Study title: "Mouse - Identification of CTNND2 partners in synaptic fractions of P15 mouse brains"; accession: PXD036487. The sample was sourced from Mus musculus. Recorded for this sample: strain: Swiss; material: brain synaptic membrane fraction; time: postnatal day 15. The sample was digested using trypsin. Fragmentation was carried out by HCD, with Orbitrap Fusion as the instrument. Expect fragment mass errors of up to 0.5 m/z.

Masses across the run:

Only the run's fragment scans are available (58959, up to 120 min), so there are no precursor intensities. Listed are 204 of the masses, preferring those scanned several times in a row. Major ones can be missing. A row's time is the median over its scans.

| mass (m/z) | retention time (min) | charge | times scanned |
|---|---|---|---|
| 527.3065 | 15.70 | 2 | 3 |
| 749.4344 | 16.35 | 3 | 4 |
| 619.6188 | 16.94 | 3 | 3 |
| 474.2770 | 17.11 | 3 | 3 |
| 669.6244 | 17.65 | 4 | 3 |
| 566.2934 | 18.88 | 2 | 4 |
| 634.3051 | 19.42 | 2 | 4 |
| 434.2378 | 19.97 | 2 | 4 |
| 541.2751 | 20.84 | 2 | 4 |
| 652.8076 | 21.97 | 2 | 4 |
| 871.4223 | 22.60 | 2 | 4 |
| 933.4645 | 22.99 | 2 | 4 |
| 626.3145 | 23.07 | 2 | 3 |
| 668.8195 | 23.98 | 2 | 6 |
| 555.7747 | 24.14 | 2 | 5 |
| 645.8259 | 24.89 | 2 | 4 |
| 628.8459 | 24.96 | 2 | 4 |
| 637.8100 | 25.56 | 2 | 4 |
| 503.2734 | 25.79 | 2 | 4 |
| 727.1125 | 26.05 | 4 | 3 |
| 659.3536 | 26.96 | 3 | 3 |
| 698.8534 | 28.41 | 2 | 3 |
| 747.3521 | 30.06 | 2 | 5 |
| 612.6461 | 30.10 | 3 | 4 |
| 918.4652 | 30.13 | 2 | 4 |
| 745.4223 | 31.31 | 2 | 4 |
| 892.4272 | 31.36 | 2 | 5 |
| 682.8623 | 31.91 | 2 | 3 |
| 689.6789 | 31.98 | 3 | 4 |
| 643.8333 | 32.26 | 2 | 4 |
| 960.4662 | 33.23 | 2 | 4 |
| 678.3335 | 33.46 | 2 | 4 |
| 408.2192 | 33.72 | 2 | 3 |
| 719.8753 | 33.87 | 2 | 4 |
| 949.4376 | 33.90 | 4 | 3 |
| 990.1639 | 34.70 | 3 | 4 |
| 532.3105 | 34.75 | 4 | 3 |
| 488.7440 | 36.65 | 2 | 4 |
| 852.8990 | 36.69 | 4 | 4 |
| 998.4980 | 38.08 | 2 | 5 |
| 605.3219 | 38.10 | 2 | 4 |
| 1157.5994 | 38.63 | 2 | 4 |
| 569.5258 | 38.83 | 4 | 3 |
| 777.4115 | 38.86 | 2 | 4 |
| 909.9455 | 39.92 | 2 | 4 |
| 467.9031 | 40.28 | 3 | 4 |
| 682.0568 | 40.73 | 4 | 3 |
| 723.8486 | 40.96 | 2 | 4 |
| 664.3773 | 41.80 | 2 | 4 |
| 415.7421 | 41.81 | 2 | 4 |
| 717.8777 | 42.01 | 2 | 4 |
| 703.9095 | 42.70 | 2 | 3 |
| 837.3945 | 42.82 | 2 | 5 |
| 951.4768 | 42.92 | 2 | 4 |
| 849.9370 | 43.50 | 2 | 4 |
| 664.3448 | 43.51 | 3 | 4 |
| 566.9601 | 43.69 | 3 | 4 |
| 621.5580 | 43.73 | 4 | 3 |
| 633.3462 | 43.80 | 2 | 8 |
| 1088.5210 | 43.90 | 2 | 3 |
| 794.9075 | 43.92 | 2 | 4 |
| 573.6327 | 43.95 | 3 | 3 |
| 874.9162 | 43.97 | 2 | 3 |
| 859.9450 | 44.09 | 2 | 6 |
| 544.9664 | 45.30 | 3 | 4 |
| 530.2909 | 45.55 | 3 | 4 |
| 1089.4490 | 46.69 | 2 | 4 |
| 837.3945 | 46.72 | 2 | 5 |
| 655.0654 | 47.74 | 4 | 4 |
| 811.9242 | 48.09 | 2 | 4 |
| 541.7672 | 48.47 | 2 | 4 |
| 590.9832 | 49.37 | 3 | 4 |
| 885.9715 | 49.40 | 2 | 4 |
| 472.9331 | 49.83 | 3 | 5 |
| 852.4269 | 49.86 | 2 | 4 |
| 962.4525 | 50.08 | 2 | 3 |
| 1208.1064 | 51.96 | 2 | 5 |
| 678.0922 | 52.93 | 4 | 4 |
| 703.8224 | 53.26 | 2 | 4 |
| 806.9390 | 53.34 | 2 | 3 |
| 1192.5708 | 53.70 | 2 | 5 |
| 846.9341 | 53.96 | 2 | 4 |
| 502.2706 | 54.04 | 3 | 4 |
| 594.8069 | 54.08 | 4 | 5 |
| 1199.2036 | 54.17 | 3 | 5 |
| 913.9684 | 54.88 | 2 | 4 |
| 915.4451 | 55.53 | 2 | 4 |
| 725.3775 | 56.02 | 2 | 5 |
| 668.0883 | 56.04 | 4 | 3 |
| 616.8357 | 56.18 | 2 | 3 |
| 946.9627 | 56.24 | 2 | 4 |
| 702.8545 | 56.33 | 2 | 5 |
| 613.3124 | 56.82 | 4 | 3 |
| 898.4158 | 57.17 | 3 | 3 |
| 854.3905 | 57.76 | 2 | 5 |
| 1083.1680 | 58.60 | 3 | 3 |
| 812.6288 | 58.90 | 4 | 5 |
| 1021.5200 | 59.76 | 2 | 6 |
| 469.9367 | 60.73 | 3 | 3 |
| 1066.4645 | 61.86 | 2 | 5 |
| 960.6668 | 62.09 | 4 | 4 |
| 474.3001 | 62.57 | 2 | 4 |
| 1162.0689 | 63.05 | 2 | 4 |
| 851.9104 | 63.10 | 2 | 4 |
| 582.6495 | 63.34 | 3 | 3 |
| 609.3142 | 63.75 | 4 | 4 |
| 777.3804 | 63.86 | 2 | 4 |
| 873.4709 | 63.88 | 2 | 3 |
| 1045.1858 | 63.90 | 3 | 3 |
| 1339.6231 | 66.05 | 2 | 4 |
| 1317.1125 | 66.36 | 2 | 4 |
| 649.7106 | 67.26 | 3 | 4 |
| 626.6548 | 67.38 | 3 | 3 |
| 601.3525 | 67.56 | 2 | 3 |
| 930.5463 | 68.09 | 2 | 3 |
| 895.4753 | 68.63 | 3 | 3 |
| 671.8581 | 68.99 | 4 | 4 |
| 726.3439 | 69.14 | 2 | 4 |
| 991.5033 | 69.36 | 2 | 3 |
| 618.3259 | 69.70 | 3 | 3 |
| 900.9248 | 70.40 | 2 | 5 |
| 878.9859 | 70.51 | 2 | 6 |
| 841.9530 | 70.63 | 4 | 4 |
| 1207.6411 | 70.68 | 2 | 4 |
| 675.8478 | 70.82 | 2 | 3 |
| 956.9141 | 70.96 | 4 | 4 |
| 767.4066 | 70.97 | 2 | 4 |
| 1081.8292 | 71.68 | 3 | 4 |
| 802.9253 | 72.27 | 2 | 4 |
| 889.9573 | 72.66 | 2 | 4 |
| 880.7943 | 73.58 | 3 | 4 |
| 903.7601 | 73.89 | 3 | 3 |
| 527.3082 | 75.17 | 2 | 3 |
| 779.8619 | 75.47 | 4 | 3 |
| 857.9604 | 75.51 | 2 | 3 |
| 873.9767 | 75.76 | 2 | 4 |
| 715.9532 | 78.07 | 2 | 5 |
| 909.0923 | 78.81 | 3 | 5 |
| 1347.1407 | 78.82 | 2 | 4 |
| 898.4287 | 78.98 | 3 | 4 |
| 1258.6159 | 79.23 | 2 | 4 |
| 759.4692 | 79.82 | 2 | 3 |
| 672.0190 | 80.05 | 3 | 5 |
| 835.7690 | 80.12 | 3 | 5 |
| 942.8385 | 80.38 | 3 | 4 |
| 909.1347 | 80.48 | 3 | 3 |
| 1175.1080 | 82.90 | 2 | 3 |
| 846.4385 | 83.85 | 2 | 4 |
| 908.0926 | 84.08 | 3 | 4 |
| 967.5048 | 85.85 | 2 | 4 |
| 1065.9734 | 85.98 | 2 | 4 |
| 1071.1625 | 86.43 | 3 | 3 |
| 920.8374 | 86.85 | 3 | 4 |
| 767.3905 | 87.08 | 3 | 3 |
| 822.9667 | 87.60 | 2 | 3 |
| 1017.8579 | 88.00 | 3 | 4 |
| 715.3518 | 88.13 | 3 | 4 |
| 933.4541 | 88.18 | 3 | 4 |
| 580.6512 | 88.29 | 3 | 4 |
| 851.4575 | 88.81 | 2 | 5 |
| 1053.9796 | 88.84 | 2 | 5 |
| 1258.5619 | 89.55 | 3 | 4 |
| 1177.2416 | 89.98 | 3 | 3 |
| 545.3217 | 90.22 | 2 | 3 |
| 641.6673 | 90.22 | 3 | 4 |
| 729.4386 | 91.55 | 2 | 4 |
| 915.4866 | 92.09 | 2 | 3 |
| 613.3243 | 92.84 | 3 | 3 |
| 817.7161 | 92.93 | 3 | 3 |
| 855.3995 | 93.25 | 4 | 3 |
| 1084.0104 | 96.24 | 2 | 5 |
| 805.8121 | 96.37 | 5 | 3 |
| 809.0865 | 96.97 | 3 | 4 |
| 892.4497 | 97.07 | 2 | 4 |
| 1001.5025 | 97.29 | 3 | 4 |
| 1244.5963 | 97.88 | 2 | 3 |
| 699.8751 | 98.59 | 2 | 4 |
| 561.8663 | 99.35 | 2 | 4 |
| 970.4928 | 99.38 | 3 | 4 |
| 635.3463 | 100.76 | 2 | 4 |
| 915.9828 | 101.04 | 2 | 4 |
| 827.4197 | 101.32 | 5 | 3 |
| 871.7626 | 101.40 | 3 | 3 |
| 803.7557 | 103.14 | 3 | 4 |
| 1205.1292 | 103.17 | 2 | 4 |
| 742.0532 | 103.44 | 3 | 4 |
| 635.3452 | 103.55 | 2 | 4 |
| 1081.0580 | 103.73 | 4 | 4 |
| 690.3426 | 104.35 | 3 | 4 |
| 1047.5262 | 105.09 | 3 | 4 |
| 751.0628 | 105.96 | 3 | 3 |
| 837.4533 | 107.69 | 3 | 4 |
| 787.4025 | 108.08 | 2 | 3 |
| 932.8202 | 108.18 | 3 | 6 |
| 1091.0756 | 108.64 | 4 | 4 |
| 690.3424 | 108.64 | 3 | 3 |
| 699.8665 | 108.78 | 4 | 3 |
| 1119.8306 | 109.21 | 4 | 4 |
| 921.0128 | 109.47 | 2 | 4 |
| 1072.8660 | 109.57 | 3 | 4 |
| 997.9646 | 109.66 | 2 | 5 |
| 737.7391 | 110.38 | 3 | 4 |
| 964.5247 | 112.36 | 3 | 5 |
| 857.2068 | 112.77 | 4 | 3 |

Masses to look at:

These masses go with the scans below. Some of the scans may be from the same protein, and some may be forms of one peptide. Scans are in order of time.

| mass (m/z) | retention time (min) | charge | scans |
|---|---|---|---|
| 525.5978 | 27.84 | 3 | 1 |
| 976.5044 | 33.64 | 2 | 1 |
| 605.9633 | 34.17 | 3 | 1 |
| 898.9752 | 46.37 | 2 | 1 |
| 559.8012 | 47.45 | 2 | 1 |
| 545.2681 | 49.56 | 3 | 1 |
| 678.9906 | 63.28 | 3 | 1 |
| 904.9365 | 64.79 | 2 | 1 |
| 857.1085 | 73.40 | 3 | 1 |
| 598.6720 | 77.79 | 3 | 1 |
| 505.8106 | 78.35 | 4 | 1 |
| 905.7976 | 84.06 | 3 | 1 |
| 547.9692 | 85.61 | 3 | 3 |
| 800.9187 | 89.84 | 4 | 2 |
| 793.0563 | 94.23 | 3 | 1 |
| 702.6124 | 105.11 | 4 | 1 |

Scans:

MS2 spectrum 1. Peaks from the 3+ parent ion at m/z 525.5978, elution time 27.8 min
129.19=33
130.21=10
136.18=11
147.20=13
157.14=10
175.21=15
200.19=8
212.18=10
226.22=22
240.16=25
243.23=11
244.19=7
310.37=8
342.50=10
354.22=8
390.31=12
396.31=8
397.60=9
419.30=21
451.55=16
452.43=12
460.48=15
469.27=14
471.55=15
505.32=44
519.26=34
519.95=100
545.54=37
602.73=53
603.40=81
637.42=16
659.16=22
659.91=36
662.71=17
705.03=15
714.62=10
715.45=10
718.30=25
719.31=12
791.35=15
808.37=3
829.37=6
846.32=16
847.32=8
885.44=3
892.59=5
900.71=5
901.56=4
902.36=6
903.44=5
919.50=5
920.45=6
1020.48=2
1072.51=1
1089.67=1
Best hit: QQIDGLQNEMNRK selected as M+1 (secure)
From: A-kinase anchor protein 9 (Akap9, Q70FJ1)
Ion assignments: [(147.20, "y(1) +K"), (791.35, "y(6)"), (396.31, "y(6)^2+"), (919.50, "y(7) +Q"), (460.48, "y(7)^2+"), (1089.67, "y(9) +GL"), (545.54, "y(9)^2+"), (602.73, "y(10)^2+ +D"), (243.23, "b(4)^2+"), (902.36, "y(7)-NH3"), (240.16, "b(2)-NH3"), (637.42, "b(6)-H2O"), (129.19, "y(1)-H2O or b(2)^2+"), (659.16, "y(11)^2+ or y(5)-H2O"), (714.62, "b(12)^2+ or y(12)-H2O^2+"), (519.26, "p-H2O^3+")]

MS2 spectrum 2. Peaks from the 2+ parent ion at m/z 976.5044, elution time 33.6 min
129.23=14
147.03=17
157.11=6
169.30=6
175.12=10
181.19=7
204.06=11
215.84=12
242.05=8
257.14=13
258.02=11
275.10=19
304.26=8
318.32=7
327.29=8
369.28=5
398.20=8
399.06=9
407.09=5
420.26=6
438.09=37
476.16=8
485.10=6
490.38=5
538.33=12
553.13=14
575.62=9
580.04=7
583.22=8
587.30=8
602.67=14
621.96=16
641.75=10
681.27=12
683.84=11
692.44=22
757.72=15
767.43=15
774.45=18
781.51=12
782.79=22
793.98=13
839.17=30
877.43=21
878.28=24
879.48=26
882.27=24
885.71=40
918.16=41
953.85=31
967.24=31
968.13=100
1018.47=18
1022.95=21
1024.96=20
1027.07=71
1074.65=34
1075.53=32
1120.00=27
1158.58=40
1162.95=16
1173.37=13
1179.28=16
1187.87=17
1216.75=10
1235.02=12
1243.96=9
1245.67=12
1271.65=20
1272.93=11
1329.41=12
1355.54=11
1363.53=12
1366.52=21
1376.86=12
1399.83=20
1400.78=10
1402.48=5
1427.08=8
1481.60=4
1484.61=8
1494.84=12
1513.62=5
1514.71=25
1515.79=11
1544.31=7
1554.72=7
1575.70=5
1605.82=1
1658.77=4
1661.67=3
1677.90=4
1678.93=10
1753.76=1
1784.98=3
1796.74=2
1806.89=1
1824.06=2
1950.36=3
Best hit: RQIFTQQQQLQDYQK (secure)
From: A-kinase anchor protein 9 (Akap9, Q70FJ1)
Ion assignments: [(147.03, "y(1) +K"), (275.10, "y(2) +Q"), (438.09, "y(3) +Y"), (553.13, "y(4) +D"), (681.27, "y(5) +Q"), (1554.72, "y(12)"), (398.20, "b(3) +RQI"), (774.45, "b(6) +FTQ"), (1158.58, "b(9) +QQQ"), (1271.65, "b(10) +L"), (1399.83, "b(11) +Q"), (1514.71, "b(12) +D"), (1677.90, "b(13) +Y"), (420.26, "y(3)-H2O"), (257.14, "a(2) or y(2)-H2O"), (967.24, "p-H2O^2+"), (1400.78, "b(11) iso1"), (1515.79, "b(12) iso1")]

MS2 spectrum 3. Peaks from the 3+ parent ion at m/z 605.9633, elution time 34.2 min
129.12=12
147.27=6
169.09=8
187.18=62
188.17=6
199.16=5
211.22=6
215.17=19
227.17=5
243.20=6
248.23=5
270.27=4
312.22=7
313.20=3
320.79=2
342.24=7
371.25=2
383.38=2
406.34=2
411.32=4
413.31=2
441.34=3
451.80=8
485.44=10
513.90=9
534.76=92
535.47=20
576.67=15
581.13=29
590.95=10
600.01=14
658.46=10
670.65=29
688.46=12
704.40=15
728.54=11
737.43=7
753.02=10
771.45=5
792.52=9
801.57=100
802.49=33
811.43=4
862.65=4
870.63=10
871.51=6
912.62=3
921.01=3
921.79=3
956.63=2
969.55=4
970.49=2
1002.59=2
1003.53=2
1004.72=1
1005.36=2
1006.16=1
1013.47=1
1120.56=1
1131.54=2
Best hit: TLPEDEESFKHQLDK (secure)
From: A-kinase anchor protein 9 (Akap9, Q70FJ1)
Ion assignments: [(147.27, "y(1) +K"), (320.79, "y(5)^2+"), (1002.59, "y(8) +SFK"), (1131.54, "y(9) +E"), (688.46, "y(11)^2+ +DE"), (753.02, "y(12)^2+ +E"), (801.57, "y(13)^2+ +P"), (534.76, "y(13)^3+"), (215.17, "b(2) +TL"), (312.22, "b(3) +P"), (441.34, "b(4) +E"), (129.12, "y(1)-H2O"), (792.52, "y(13)-H2O^2+"), (187.18, "a(2)"), (600.01, "p-H2O^3+")]

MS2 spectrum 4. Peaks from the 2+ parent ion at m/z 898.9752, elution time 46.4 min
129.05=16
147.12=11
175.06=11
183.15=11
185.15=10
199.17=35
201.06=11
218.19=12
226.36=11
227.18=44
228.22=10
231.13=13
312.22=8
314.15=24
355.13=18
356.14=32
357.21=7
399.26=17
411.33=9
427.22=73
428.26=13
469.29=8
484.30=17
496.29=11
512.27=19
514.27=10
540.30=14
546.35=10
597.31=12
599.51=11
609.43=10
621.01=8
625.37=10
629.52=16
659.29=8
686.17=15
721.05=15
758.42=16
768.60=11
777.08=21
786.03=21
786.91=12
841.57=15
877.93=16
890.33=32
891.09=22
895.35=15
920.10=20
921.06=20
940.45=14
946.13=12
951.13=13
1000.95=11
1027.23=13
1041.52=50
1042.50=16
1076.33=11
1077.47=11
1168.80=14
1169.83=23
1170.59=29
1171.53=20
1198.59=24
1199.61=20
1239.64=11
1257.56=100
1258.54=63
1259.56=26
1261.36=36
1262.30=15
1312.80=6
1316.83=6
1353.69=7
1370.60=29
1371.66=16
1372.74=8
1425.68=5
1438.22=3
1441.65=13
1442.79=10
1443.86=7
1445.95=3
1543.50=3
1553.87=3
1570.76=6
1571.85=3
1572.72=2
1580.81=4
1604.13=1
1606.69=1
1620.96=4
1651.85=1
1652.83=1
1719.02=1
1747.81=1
Best hit: LLEAISETNTQLEHAK (secure)
From: A-kinase anchor protein 9 (Akap9, Q70FJ1)
Ion assignments: [(147.12, "y(1) +K"), (218.19, "y(2) +A"), (355.13, "y(3) +H"), (484.30, "y(4) +E"), (597.31, "y(5) +L"), (940.45, "y(8) +NTQ"), (1041.52, "y(9) +T"), (1170.59, "y(10) +E"), (1257.56, "y(11) +S"), (629.52, "y(11)^2+"), (1370.60, "y(12) +I"), (1441.65, "y(13) +A"), (1570.76, "y(14) +E"), (786.03, "y(14)^2+"), (227.18, "b(2) +LL"), (356.14, "b(3) +E"), (427.22, "b(4) +A"), (540.30, "b(5) +I"), (129.05, "y(1)-H2O"), (201.06, "y(2)-NH3"), (1353.69, "y(12)-NH3"), (609.43, "b(6)-H2O"), (1425.68, "b(13)-NH3"), (199.17, "a(2)"), (399.26, "a(4)"), (512.27, "a(5)"), (890.33, "p-H2O^2+"), (357.21, "b(3) iso1"), (428.26, "b(4) iso1"), (1042.50, "y(9) iso1"), (1171.53, "y(10) iso1"), (1258.54, "y(11) iso1"), (1371.66, "y(12) iso1"), (1571.85, "y(14) iso1")]

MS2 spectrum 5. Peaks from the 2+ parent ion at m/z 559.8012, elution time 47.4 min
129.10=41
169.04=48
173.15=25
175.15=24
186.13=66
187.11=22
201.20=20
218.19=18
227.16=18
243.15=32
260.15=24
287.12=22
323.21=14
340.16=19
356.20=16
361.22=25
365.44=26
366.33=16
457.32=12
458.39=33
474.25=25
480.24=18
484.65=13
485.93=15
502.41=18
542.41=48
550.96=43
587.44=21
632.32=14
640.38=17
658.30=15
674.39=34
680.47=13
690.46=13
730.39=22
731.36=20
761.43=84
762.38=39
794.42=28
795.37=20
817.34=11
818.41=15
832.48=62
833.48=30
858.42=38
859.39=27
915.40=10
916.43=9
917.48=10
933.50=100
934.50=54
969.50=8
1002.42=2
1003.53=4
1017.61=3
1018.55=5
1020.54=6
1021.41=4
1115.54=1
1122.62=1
Best hit: GQTASSLLWR (secure)
From: A-kinase anchor protein 9 (Akap9, Q70FJ1)
Ion assignments: [(175.15, "y(1) +R"), (361.22, "y(2) +W"), (474.25, "y(3) +L"), (587.44, "y(4) +L"), (674.39, "y(5) +S"), (761.43, "y(6) +S"), (832.48, "y(7) +A"), (933.50, "y(8) +T"), (186.13, "b(2) +GQ"), (287.12, "b(3) +T"), (457.32, "y(3)-NH3"), (169.04, "b(2)-NH3"), (340.16, "b(4)-H2O"), (730.39, "a(8)"), (550.96, "p-H2O^2+"), (762.38, "y(6) iso1"), (833.48, "y(7) iso1"), (934.50, "y(8) iso1")]

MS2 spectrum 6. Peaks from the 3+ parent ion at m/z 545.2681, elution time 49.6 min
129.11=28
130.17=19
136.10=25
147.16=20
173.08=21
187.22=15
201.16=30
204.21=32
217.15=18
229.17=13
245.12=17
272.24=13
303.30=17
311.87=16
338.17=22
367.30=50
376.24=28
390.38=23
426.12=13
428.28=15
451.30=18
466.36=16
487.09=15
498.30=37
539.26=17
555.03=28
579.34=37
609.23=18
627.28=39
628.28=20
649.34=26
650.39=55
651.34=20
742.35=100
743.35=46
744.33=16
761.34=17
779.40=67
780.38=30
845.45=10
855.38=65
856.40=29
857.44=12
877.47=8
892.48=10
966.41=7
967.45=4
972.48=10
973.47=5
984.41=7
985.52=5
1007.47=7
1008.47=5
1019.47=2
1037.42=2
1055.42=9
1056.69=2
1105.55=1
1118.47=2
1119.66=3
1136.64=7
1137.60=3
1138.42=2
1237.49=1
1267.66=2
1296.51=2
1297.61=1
Best hit: LSHLQAELDEMYGK (secure)
From: A-kinase anchor protein 9 (Akap9, Q70FJ1)
Ion assignments: [(147.16, "y(1) +K"), (204.21, "y(2) +G"), (367.30, "y(3) +Y"), (498.30, "y(4) +M"), (627.28, "y(5) +E"), (742.35, "y(6) +D"), (855.38, "y(7) +L"), (428.28, "y(7)^2+"), (984.41, "y(8) +E"), (1055.42, "y(9) +A"), (1296.51, "y(11) +LQ"), (201.16, "b(2) +LS"), (338.17, "b(3) +H"), (451.30, "b(4) +L"), (579.34, "b(5) +Q"), (650.39, "b(6) +A"), (779.40, "b(7) +E"), (390.38, "b(7)^2+"), (892.48, "b(8) +L"), (1007.47, "b(9) +D"), (1136.64, "b(10) +E"), (1267.66, "b(11) +M"), (129.11, "y(1)-H2O"), (187.22, "y(2)-NH3"), (609.23, "y(5)-H2O"), (966.41, "y(8)-H2O"), (173.08, "a(2)"), (761.34, "y(13)^2+ or b(7)-H2O"), (539.26, "p-H2O^3+"), (136.10, "Imm-Y"), (628.28, "y(5) iso1"), (651.34, "b(6) iso1"), (743.35, "y(6) iso1"), (780.38, "b(7) iso1"), (856.40, "y(7) iso1"), (985.52, "y(8) iso1"), (1008.47, "b(9) iso1"), (1137.60, "b(10) iso1"), (1297.61, "y(11) iso1")]

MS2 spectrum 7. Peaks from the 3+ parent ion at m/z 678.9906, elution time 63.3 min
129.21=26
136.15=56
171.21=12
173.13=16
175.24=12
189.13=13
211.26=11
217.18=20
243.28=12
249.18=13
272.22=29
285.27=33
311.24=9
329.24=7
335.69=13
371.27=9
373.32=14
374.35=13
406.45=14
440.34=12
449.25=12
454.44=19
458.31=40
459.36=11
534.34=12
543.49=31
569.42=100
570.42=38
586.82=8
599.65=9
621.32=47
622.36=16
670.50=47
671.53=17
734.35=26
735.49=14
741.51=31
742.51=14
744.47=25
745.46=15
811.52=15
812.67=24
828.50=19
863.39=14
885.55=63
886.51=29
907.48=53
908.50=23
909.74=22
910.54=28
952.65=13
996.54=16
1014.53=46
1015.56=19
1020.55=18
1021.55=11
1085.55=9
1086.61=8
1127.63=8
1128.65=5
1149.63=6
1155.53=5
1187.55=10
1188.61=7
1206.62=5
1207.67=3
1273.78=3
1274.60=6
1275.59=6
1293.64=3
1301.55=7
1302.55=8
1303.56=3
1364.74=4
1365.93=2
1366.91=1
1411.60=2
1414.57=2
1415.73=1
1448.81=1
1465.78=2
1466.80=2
Best hit: TDPFYHSPGGLELYGEPR (secure)
From: A-kinase anchor protein 9 (Akap9, Q70FJ1)
Ion assignments: [(175.24, "y(1) +R"), (272.22, "y(2) +P"), (458.31, "y(4) +GE"), (621.32, "y(5) +Y"), (311.24, "y(5)^2+"), (734.35, "y(6) +L"), (863.39, "y(7) +E"), (1187.55, "y(11)"), (1274.60, "y(12) +S"), (1411.60, "y(13) +H"), (217.18, "b(2) +TD"), (586.82, "b(11)^2+"), (1301.55, "b(12) +E"), (1414.57, "b(13) +L"), (440.34, "y(4)-H2O"), (189.13, "a(2)"), (136.15, "Imm-Y"), (459.36, "y(4) iso1"), (622.36, "y(5) iso1"), (735.49, "y(6) iso1"), (1188.61, "y(11) iso1"), (1415.73, "b(13) iso1")]

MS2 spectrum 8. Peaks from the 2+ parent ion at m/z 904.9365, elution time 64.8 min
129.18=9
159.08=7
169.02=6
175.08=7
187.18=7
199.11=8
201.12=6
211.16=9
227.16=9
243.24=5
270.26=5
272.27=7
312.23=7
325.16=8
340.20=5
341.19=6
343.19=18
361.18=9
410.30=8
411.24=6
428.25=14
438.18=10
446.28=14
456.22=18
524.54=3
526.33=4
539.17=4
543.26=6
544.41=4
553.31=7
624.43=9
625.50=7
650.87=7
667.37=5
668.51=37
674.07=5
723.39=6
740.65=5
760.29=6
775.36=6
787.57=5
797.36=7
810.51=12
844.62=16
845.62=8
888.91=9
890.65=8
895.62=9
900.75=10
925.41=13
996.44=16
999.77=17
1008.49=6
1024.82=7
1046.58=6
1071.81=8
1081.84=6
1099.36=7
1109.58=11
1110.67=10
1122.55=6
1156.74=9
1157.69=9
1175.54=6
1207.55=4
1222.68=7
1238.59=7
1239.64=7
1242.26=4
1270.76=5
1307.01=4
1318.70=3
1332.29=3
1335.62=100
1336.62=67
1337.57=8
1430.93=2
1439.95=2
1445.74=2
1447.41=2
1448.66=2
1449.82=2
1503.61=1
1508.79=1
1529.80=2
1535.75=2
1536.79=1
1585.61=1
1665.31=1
Best hit: EGSSIPELADSVAYQSR (secure)
From: A-kinase anchor protein 9 (Akap9, Q70FJ1)
Ion assignments: [(175.08, "y(1) +R"), (624.43, "y(5)"), (723.39, "y(6) +V"), (810.51, "y(7) +S"), (925.41, "y(8) +D"), (996.44, "y(9) +A"), (1109.58, "y(10) +L"), (1335.62, "y(12) +PE"), (668.51, "y(12)^2+"), (187.18, "b(2) +EG"), (361.18, "b(4) +SS"), (999.77, "b(10)"), (1318.70, "y(12)-NH3"), (169.02, "b(2)-H2O"), (343.19, "b(4)-H2O"), (456.22, "b(5)-H2O"), (1529.80, "b(15)-H2O"), (159.08, "a(2)"), (446.28, "a(5)"), (543.26, "a(6)"), (1157.69, "a(12)"), (895.62, "p-H2O^2+"), (1110.67, "y(10) iso1"), (1336.62, "y(12) iso1")]

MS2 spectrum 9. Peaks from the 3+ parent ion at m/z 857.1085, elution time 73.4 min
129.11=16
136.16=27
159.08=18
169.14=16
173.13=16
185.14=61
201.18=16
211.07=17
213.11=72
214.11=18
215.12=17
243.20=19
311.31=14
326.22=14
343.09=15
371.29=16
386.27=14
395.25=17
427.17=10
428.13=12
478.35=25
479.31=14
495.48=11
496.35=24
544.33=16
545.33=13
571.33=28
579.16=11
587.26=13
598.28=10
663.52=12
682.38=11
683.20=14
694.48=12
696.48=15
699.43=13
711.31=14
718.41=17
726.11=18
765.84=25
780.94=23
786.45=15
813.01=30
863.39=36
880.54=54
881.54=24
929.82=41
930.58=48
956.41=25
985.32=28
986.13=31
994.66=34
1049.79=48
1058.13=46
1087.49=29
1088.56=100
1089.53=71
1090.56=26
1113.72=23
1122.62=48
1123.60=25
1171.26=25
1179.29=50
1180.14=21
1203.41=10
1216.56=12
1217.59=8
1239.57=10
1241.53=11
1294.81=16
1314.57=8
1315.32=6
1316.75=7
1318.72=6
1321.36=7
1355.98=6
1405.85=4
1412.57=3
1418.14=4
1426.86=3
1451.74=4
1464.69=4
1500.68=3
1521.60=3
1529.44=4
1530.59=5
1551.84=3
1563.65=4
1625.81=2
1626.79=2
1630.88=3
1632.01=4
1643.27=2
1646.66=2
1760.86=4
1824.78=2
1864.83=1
Best hit: LVLEQQVETTNQVMTHMNNVLK (secure)
From: A-kinase anchor protein 9 (Akap9, Q70FJ1)
Ion assignments: [(587.26, "y(5)"), (718.41, "y(6) +M"), (428.13, "y(7)^2+ +H"), (956.41, "y(8) +T"), (1087.49, "y(9) +M"), (1314.57, "y(11) +QV"), (765.84, "y(13)^2+ +TN"), (1630.88, "y(14) +T"), (880.54, "y(15)^2+ +E"), (929.82, "y(16)^2+ +V"), (1058.13, "y(18)^2+ +QQ"), (1122.62, "y(19)^2+ +E"), (1179.29, "y(20)^2+ +L"), (786.45, "y(20)^3+"), (213.11, "b(2) +LV"), (326.22, "b(3) +L"), (711.31, "b(6) +EQQ"), (571.33, "b(10)^2+"), (129.11, "y(1)-H2O"), (243.20, "y(2)-NH3"), (694.48, "b(6)-NH3"), (1464.69, "b(13)-H2O"), (185.14, "a(2)"), (427.17, "a(4)"), (544.33, "y(9)^2+ or y(14)^3+"), (1113.72, "y(19)-H2O^2+ or a(10)")]

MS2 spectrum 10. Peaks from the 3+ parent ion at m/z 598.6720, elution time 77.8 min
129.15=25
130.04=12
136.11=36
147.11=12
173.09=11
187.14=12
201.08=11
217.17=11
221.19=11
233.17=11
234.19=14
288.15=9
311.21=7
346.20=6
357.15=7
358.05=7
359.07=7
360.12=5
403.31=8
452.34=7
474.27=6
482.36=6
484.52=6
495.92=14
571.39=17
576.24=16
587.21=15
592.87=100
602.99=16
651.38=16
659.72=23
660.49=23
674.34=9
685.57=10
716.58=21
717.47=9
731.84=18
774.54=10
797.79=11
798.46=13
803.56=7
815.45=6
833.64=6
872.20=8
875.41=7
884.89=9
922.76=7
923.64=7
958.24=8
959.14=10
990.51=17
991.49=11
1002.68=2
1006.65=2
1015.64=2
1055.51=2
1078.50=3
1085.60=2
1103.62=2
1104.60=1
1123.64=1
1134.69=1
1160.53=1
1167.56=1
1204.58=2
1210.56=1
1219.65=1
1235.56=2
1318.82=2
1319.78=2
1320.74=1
Best hit: QAYLNTISSLKDLISK (secure)
From: A-kinase anchor protein 9 (Akap9, Q70FJ1)
Ion assignments: [(147.11, "y(1) +K"), (234.19, "y(2) +S"), (288.15, "y(5)^2+ +DLI"), (452.34, "y(8)^2+ +SLK"), (990.51, "y(9) +S"), (495.92, "y(9)^2+"), (1103.62, "y(10) +I"), (602.99, "y(11)^2+ +T"), (1318.82, "y(12) +N"), (716.58, "y(13)^2+ +L"), (797.79, "y(14)^2+ +Y"), (833.64, "y(15)^2+ +A"), (1219.65, "b(11)"), (129.15, "y(1)-H2O"), (217.17, "y(2)-NH3"), (685.57, "y(6)-H2O"), (674.34, "b(6)-NH3"), (815.45, "b(15)-H2O^2+"), (659.72, "y(12)^2+ or b(12)-NH3^2+"), (592.87, "p-H2O^3+"), (136.11, "Imm-Y"), (991.49, "y(9) iso1")]

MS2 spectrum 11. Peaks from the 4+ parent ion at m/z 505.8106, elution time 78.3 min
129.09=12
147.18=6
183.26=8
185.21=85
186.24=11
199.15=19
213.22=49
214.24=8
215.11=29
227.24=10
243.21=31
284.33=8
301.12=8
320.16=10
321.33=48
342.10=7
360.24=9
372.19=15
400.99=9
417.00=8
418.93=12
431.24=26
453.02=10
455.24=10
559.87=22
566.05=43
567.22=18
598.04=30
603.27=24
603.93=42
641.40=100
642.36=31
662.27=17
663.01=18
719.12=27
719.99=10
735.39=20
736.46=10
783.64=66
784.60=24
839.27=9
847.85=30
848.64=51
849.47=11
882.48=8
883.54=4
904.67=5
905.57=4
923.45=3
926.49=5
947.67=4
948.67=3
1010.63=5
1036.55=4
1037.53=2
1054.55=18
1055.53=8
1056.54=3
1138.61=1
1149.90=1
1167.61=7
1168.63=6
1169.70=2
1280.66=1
Best hit: VLLEELEALKQLPLAGRK (secure)
From: A-kinase anchor protein 9 (Akap9, Q70FJ1)
Ion assignments: [(147.18, "y(1) +K"), (360.24, "y(3) +GR"), (431.24, "y(4) +A"), (641.40, "y(6) +PL"), (321.33, "y(6)^2+"), (882.48, "y(8) +QL"), (598.04, "y(11)^2+ +ALK"), (662.27, "y(12)^2+ +E"), (719.12, "y(13)^2+ +L"), (783.64, "y(14)^2+ +E"), (847.85, "y(15)^2+ +E"), (566.05, "y(15)^3+"), (904.67, "y(16)^2+ +L"), (213.22, "b(2) +VL"), (455.24, "b(4) +LE"), (1138.61, "b(10)"), (129.09, "y(1)-H2O"), (342.10, "y(3)-H2O"), (185.21, "a(2)"), (642.36, "y(6) iso1"), (883.54, "y(8) iso1")]

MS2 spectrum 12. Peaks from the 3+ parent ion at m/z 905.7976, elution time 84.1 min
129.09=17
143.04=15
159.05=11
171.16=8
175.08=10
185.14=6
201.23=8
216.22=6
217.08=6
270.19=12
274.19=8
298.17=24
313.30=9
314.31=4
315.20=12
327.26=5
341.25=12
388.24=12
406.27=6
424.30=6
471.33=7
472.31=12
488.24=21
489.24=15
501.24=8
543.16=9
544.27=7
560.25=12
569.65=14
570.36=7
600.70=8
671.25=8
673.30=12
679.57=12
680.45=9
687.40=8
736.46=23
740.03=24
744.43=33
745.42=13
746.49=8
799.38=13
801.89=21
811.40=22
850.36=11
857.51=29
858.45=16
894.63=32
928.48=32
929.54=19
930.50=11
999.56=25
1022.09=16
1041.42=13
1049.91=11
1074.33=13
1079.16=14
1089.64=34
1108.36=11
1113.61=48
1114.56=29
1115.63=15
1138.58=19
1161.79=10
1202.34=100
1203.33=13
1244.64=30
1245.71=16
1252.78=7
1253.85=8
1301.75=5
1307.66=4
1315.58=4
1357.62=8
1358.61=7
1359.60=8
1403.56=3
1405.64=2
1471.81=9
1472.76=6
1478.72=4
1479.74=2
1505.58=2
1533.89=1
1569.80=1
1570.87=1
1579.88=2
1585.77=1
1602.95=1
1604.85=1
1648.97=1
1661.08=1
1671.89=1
Best hit: SDTNAAISKEQVNLMNAAINELNVR (secure)
From: A-kinase anchor protein 9 (Akap9, Q70FJ1)
Ion assignments: [(274.19, "y(2) +VR"), (388.24, "y(3) +N"), (501.24, "y(4) +L"), (744.43, "y(6) +NE"), (857.51, "y(7) +I"), (928.48, "y(8) +A"), (999.56, "y(9) +A"), (1113.61, "y(10) +N"), (1357.62, "y(12) +LM"), (679.57, "y(12)^2+"), (1570.87, "y(14) +VN"), (1022.09, "y(18)^2+"), (560.25, "b(6)"), (673.30, "b(7) +I"), (801.89, "b(15)^2+"), (894.63, "b(17)^2+ +NA"), (1108.36, "b(21)^2+"), (185.14, "b(2)-H2O"), (471.33, "b(5)-H2O"), (543.16, "b(6)-NH3"), (175.08, "y(1) or a(2)"), (736.46, "y(13)^2+ or b(14)^2+"), (1244.64, "y(11) or b(12)"), (1471.81, "y(13) or b(14)"), (745.42, "y(6) iso1"), (858.45, "y(7) iso1"), (929.54, "y(8) iso1"), (1114.56, "y(10) iso1")]

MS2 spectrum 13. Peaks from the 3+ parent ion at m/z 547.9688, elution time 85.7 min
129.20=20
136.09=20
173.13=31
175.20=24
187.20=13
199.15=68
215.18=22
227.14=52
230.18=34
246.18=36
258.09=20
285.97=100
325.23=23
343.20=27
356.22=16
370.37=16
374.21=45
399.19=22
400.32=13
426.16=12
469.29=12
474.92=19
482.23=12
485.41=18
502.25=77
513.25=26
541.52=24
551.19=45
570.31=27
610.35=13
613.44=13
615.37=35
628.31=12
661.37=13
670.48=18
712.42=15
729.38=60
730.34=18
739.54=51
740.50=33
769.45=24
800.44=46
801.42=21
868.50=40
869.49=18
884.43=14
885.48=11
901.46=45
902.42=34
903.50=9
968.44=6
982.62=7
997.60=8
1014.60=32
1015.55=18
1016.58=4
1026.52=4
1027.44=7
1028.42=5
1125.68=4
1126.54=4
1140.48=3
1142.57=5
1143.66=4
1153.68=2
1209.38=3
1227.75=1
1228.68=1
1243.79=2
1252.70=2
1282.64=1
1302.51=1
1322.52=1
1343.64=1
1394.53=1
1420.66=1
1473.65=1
Best hit: DGIITQLTANLQQAR (secure)
From: A-kinase anchor protein 9 (Akap9, Q70FJ1)
Ion assignments: [(175.20, "y(1) +R"), (246.18, "y(2) +A"), (374.21, "y(3) +Q"), (502.25, "y(4) +Q"), (615.37, "y(5) +L"), (729.38, "y(6) +N"), (800.44, "y(7) +A"), (901.46, "y(8) +T"), (1014.60, "y(9) +L"), (1142.57, "y(10) +Q"), (173.13, "b(2) +DG"), (399.19, "b(4) +II"), (628.31, "b(6) +TQ"), (1027.44, "b(10)"), (1140.48, "b(11) +L"), (356.22, "y(3)-H2O"), (712.42, "y(6)-NH3"), (884.43, "y(8)-NH3"), (1125.68, "y(10)-NH3"), (613.44, "y(11)-H2O^2+"), (482.23, "b(5)-H2O"), (610.35, "b(6)-H2O"), (258.09, "a(3)"), (730.34, "y(6) iso1"), (801.42, "y(7) iso1"), (1015.55, "y(9) iso1"), (1028.42, "b(10) iso1"), (1143.66, "y(10) iso1")]

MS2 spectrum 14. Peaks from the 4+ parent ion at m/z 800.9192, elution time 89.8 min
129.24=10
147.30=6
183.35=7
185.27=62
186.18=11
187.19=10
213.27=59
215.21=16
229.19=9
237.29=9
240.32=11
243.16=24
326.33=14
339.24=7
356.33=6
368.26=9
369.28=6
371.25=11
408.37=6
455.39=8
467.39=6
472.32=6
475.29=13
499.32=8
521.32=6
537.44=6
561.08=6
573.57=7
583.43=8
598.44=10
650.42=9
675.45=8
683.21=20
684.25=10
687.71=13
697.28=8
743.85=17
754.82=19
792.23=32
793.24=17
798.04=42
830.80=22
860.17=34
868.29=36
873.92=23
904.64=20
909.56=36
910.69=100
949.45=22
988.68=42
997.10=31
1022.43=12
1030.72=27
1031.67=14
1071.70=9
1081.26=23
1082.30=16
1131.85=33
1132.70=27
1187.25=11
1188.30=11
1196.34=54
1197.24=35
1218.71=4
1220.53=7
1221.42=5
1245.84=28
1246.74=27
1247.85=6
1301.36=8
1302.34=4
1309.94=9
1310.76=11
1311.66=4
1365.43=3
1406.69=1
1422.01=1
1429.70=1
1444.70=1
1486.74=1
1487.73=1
Compared with scan 9, this peptide measures about 631.34 Da heavier. The peaks in common include that scan's b(2) and b(3). Shifted by that mass, divided by the ion's charge: scan 9's y(5) to 1218.71 (y(10) here), y(7)^2+ to 743.85 (y(12)^2+ here), y(13)^2+ to 1081.26 (y(18)^2+ here), y(15)^2+ to 1196.34 (y(20)^2+ here), y(16)^2+ to 1245.84 (y(21)^2+ here).
Best hit: LVLEQQVETTNQVMTHMNNVLKEINFK (secure)
From: A-kinase anchor protein 9 (Akap9, Q70FJ1)
Ion assignments: [(147.30, "y(1) +K"), (408.37, "y(3) +NF"), (521.32, "y(4) +I"), (650.42, "y(5) +E"), (1218.71, "y(10)"), (675.45, "y(11)^2+ +M"), (1486.74, "y(12) +H"), (743.85, "y(12)^2+"), (860.17, "y(14)^2+ +MT"), (909.56, "y(15)^2+ +V"), (1030.72, "y(17)^2+ +NQ"), (687.71, "y(17)^3+"), (1081.26, "y(18)^2+ +T"), (1131.85, "y(19)^2+ +T"), (754.82, "y(19)^3+"), (1196.34, "y(20)^2+ +E"), (798.04, "y(20)^3+"), (1245.84, "y(21)^2+ +V"), (830.80, "y(21)^3+"), (1309.94, "y(22)^2+ +Q"), (997.10, "y(25)^3+ +LEQ"), (213.27, "b(2) +LV"), (326.33, "b(3) +L"), (455.39, "b(4) +E"), (583.43, "b(5) +Q"), (356.33, "b(6)^2+ +Q"), (129.24, "y(1)-H2O"), (1187.25, "y(20)-H2O^2+"), (185.27, "a(2)"), (1022.43, "b(9)-H2O or y(17)-NH3^2+"), (1487.73, "y(12) iso1")]

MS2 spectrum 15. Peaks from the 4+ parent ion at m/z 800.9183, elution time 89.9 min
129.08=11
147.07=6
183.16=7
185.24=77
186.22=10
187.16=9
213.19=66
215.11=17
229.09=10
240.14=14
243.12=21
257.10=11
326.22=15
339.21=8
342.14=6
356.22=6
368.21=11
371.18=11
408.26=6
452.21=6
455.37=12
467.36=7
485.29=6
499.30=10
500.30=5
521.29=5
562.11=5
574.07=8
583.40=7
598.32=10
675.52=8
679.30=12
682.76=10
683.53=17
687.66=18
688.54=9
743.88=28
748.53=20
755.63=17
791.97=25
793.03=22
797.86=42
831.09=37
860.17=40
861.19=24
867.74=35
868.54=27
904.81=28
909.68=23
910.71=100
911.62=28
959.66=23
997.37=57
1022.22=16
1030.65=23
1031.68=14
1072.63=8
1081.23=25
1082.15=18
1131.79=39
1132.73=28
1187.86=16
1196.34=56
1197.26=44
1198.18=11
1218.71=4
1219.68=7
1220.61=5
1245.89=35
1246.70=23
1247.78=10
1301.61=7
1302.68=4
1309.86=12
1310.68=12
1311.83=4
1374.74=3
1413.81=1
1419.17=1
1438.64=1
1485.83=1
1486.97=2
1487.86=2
The same precursor as scan 14 and at about the same time. Recurring here: scan 14's y(17)^3+, y(18)^2+, y(19)^2+, y(20)^2+, y(20)^3+, y(21)^2+, y(21)^3+ and y(22)^2+.
Best hit: LVLEQQVETTNQVMTHMNNVLKEINFK (secure)
From: A-kinase anchor protein 9 (Akap9, Q70FJ1)
Ion assignments: [(147.07, "y(1) +K"), (408.26, "y(3) +NF"), (521.29, "y(4) +I"), (1218.71, "y(10)"), (675.52, "y(11)^2+ +M"), (743.88, "y(12)^2+ +H"), (860.17, "y(14)^2+ +MT"), (909.68, "y(15)^2+ +V"), (1030.65, "y(17)^2+ +NQ"), (687.66, "y(17)^3+"), (1081.23, "y(18)^2+ +T"), (1131.79, "y(19)^2+ +T"), (1196.34, "y(20)^2+ +E"), (797.86, "y(20)^3+"), (1245.89, "y(21)^2+ +V"), (831.09, "y(21)^3+"), (1309.86, "y(22)^2+ +Q"), (213.19, "b(2) +LV"), (326.22, "b(3) +L"), (455.37, "b(4) +E"), (583.40, "b(5) +Q"), (356.22, "b(6)^2+ +Q"), (129.08, "y(1)-H2O"), (185.24, "a(2)")]

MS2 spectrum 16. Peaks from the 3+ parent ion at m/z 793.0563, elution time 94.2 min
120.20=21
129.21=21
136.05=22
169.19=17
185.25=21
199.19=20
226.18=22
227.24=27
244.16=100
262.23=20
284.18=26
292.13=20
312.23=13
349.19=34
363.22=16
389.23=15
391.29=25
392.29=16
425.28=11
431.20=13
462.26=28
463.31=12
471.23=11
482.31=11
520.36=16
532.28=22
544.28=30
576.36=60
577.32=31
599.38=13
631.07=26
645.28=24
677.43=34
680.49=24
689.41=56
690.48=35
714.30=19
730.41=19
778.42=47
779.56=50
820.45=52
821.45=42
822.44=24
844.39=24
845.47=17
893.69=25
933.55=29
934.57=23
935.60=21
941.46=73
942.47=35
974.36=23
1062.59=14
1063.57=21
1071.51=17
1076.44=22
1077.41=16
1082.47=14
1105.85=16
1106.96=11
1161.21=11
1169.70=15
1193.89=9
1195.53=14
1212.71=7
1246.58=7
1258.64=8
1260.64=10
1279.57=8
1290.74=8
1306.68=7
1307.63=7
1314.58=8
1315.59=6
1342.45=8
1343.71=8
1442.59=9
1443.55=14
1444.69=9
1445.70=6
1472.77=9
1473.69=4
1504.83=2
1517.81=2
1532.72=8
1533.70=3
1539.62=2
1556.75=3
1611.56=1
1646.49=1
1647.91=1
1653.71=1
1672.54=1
Best hit: SGFAGPVIDPEN(deam)EELMLNISSR selected as M+1 (favoured); SGFAGPVIDPENEELMLNISSR selected as M+2 (outside chance)
From: A-kinase anchor protein 9 (Akap9, Q70FJ1)
Ion assignments (top candidate): [(262.23, "y(2) +SR"), (349.19, "y(3) +S"), (462.26, "y(4) +I"), (576.36, "y(5) +N"), (689.41, "y(6) +L"), (820.45, "y(7) +M"), (933.55, "y(8) +L"), (1062.59, "y(9) +E"), (1306.68, "y(11) +N(deam)E"), (1532.72, "y(13) +PE"), (292.13, "b(3) +SGF"), (363.22, "b(4) +A"), (844.39, "b(9)"), (941.46, "b(10) +P"), (1314.58, "b(13) +EN(deam)E"), (1443.55, "b(14) +E"), (1556.75, "b(15) +L"), (244.16, "y(2)-H2O"), (120.20, "Imm-F"), (463.31, "y(4) iso1"), (942.47, "b(10) iso1"), (1307.63, "y(11) iso1"), (1315.59, "b(13) iso1"), (1444.69, "b(14) iso1"), (1533.70, "y(13) iso1")]

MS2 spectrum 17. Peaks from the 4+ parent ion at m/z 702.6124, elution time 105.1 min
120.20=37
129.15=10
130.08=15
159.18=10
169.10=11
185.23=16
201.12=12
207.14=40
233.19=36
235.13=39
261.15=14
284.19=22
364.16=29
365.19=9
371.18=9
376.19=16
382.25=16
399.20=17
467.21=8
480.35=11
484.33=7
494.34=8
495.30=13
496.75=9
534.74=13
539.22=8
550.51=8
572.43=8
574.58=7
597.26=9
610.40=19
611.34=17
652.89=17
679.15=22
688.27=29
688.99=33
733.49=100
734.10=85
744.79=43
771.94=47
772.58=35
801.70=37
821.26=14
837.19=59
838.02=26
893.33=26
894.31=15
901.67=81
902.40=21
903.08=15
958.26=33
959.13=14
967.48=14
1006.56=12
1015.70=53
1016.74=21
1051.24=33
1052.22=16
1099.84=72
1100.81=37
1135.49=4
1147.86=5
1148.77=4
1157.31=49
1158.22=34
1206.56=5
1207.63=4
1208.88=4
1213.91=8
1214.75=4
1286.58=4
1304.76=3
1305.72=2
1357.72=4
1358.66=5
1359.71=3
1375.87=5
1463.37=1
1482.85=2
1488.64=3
Best hit: FSFIDPADIEAIIASEKEVWNREK (secure)
From: A-kinase anchor protein 9 (Akap9, Q70FJ1)
Ion assignments: [(1304.76, "y(10)"), (652.89, "y(10)^2+"), (1375.87, "y(11) +A"), (688.27, "y(11)^2+"), (1488.64, "y(12) +I"), (744.79, "y(12)^2+"), (801.70, "y(13)^2+ +I"), (534.74, "y(13)^3+"), (837.19, "y(14)^2+ +A"), (901.67, "y(15)^2+ +E"), (958.26, "y(16)^2+ +I"), (1015.70, "y(17)^2+ +D"), (1051.24, "y(18)^2+ +A"), (1099.84, "y(19)^2+ +P"), (733.49, "y(19)^3+"), (1157.31, "y(20)^2+ +D"), (771.94, "y(20)^3+"), (1213.91, "y(21)^2+ +I"), (235.13, "b(2) +FS"), (382.25, "b(3) +F"), (495.30, "b(4) +I"), (610.40, "b(5) +D"), (893.33, "b(8) +PAD"), (1006.56, "b(9) +I"), (1135.49, "b(10) +E"), (1206.56, "b(11) +A"), (129.15, "y(1)-H2O"), (130.08, "y(1)-NH3"), (1286.58, "y(10)-H2O"), (1357.72, "y(11)-H2O"), (1358.66, "y(11)-NH3"), (364.16, "b(3)-H2O"), (207.14, "a(2)"), (467.21, "a(4)"), (120.20, "Imm-F"), (159.18, "Imm-W"), (365.19, "b(3)-H2O iso1"), (894.31, "b(8) iso1"), (1207.63, "b(11) iso1"), (1305.72, "y(10) iso1"), (1359.71, "y(11)-NH3 iso1")]

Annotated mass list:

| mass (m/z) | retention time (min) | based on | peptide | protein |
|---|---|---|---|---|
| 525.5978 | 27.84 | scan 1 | QQIDGLQNEMNRK selected as M+1 | Akap9 |
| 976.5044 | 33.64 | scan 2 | RQIFTQQQQLQDYQK | Akap9 |
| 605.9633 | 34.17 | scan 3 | TLPEDEESFKHQLDK | Akap9 |
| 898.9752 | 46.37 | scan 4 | LLEAISETNTQLEHAK | Akap9 |
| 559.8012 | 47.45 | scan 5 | GQTASSLLWR | Akap9 |
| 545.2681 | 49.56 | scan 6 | LSHLQAELDEMYGK | Akap9 |
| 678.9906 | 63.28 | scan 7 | TDPFYHSPGGLELYGEPR | Akap9 |
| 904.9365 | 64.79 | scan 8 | EGSSIPELADSVAYQSR | Akap9 |
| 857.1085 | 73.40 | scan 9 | LVLEQQVETTNQVMTHMNNVLK | Akap9 |
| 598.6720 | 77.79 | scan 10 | QAYLNTISSLKDLISK | Akap9 |
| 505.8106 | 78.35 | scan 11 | VLLEELEALKQLPLAGRK | Akap9 |
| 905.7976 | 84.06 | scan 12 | SDTNAAISKEQVNLMNAAINELNVR | Akap9 |
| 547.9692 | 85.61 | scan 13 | DGIITQLTANLQQAR | Akap9 |
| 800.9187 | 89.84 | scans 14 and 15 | LVLEQQVETTNQVMTHMNNVLKEINFK | Akap9 |
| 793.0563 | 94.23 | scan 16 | SGFAGPVIDPEN(deam)EELMLNISSR selected as M+1 (uncertain) | Akap9 |
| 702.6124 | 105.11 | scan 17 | FSFIDPADIEAIIASEKEVWNREK | Akap9 |

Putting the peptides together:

- Scans 1, 2, 3, 4, 5, 6, 7, 8, 9, 10, 11, 12, 13, 14, 15, 16 and 17: 16 peptides of A-kinase anchor protein 9 (Akap9, Q70FJ1). These scans cover residues 190-204, 254-268, 409-422, 456-480, 644-656, 1616-1633, 1724-1733, 1788-1809, 1817-1832, 2335-2349, 2355-2381, 2786-2802, 2882-2897, 3526-3549 and 3700-3717 of its 3797 residues.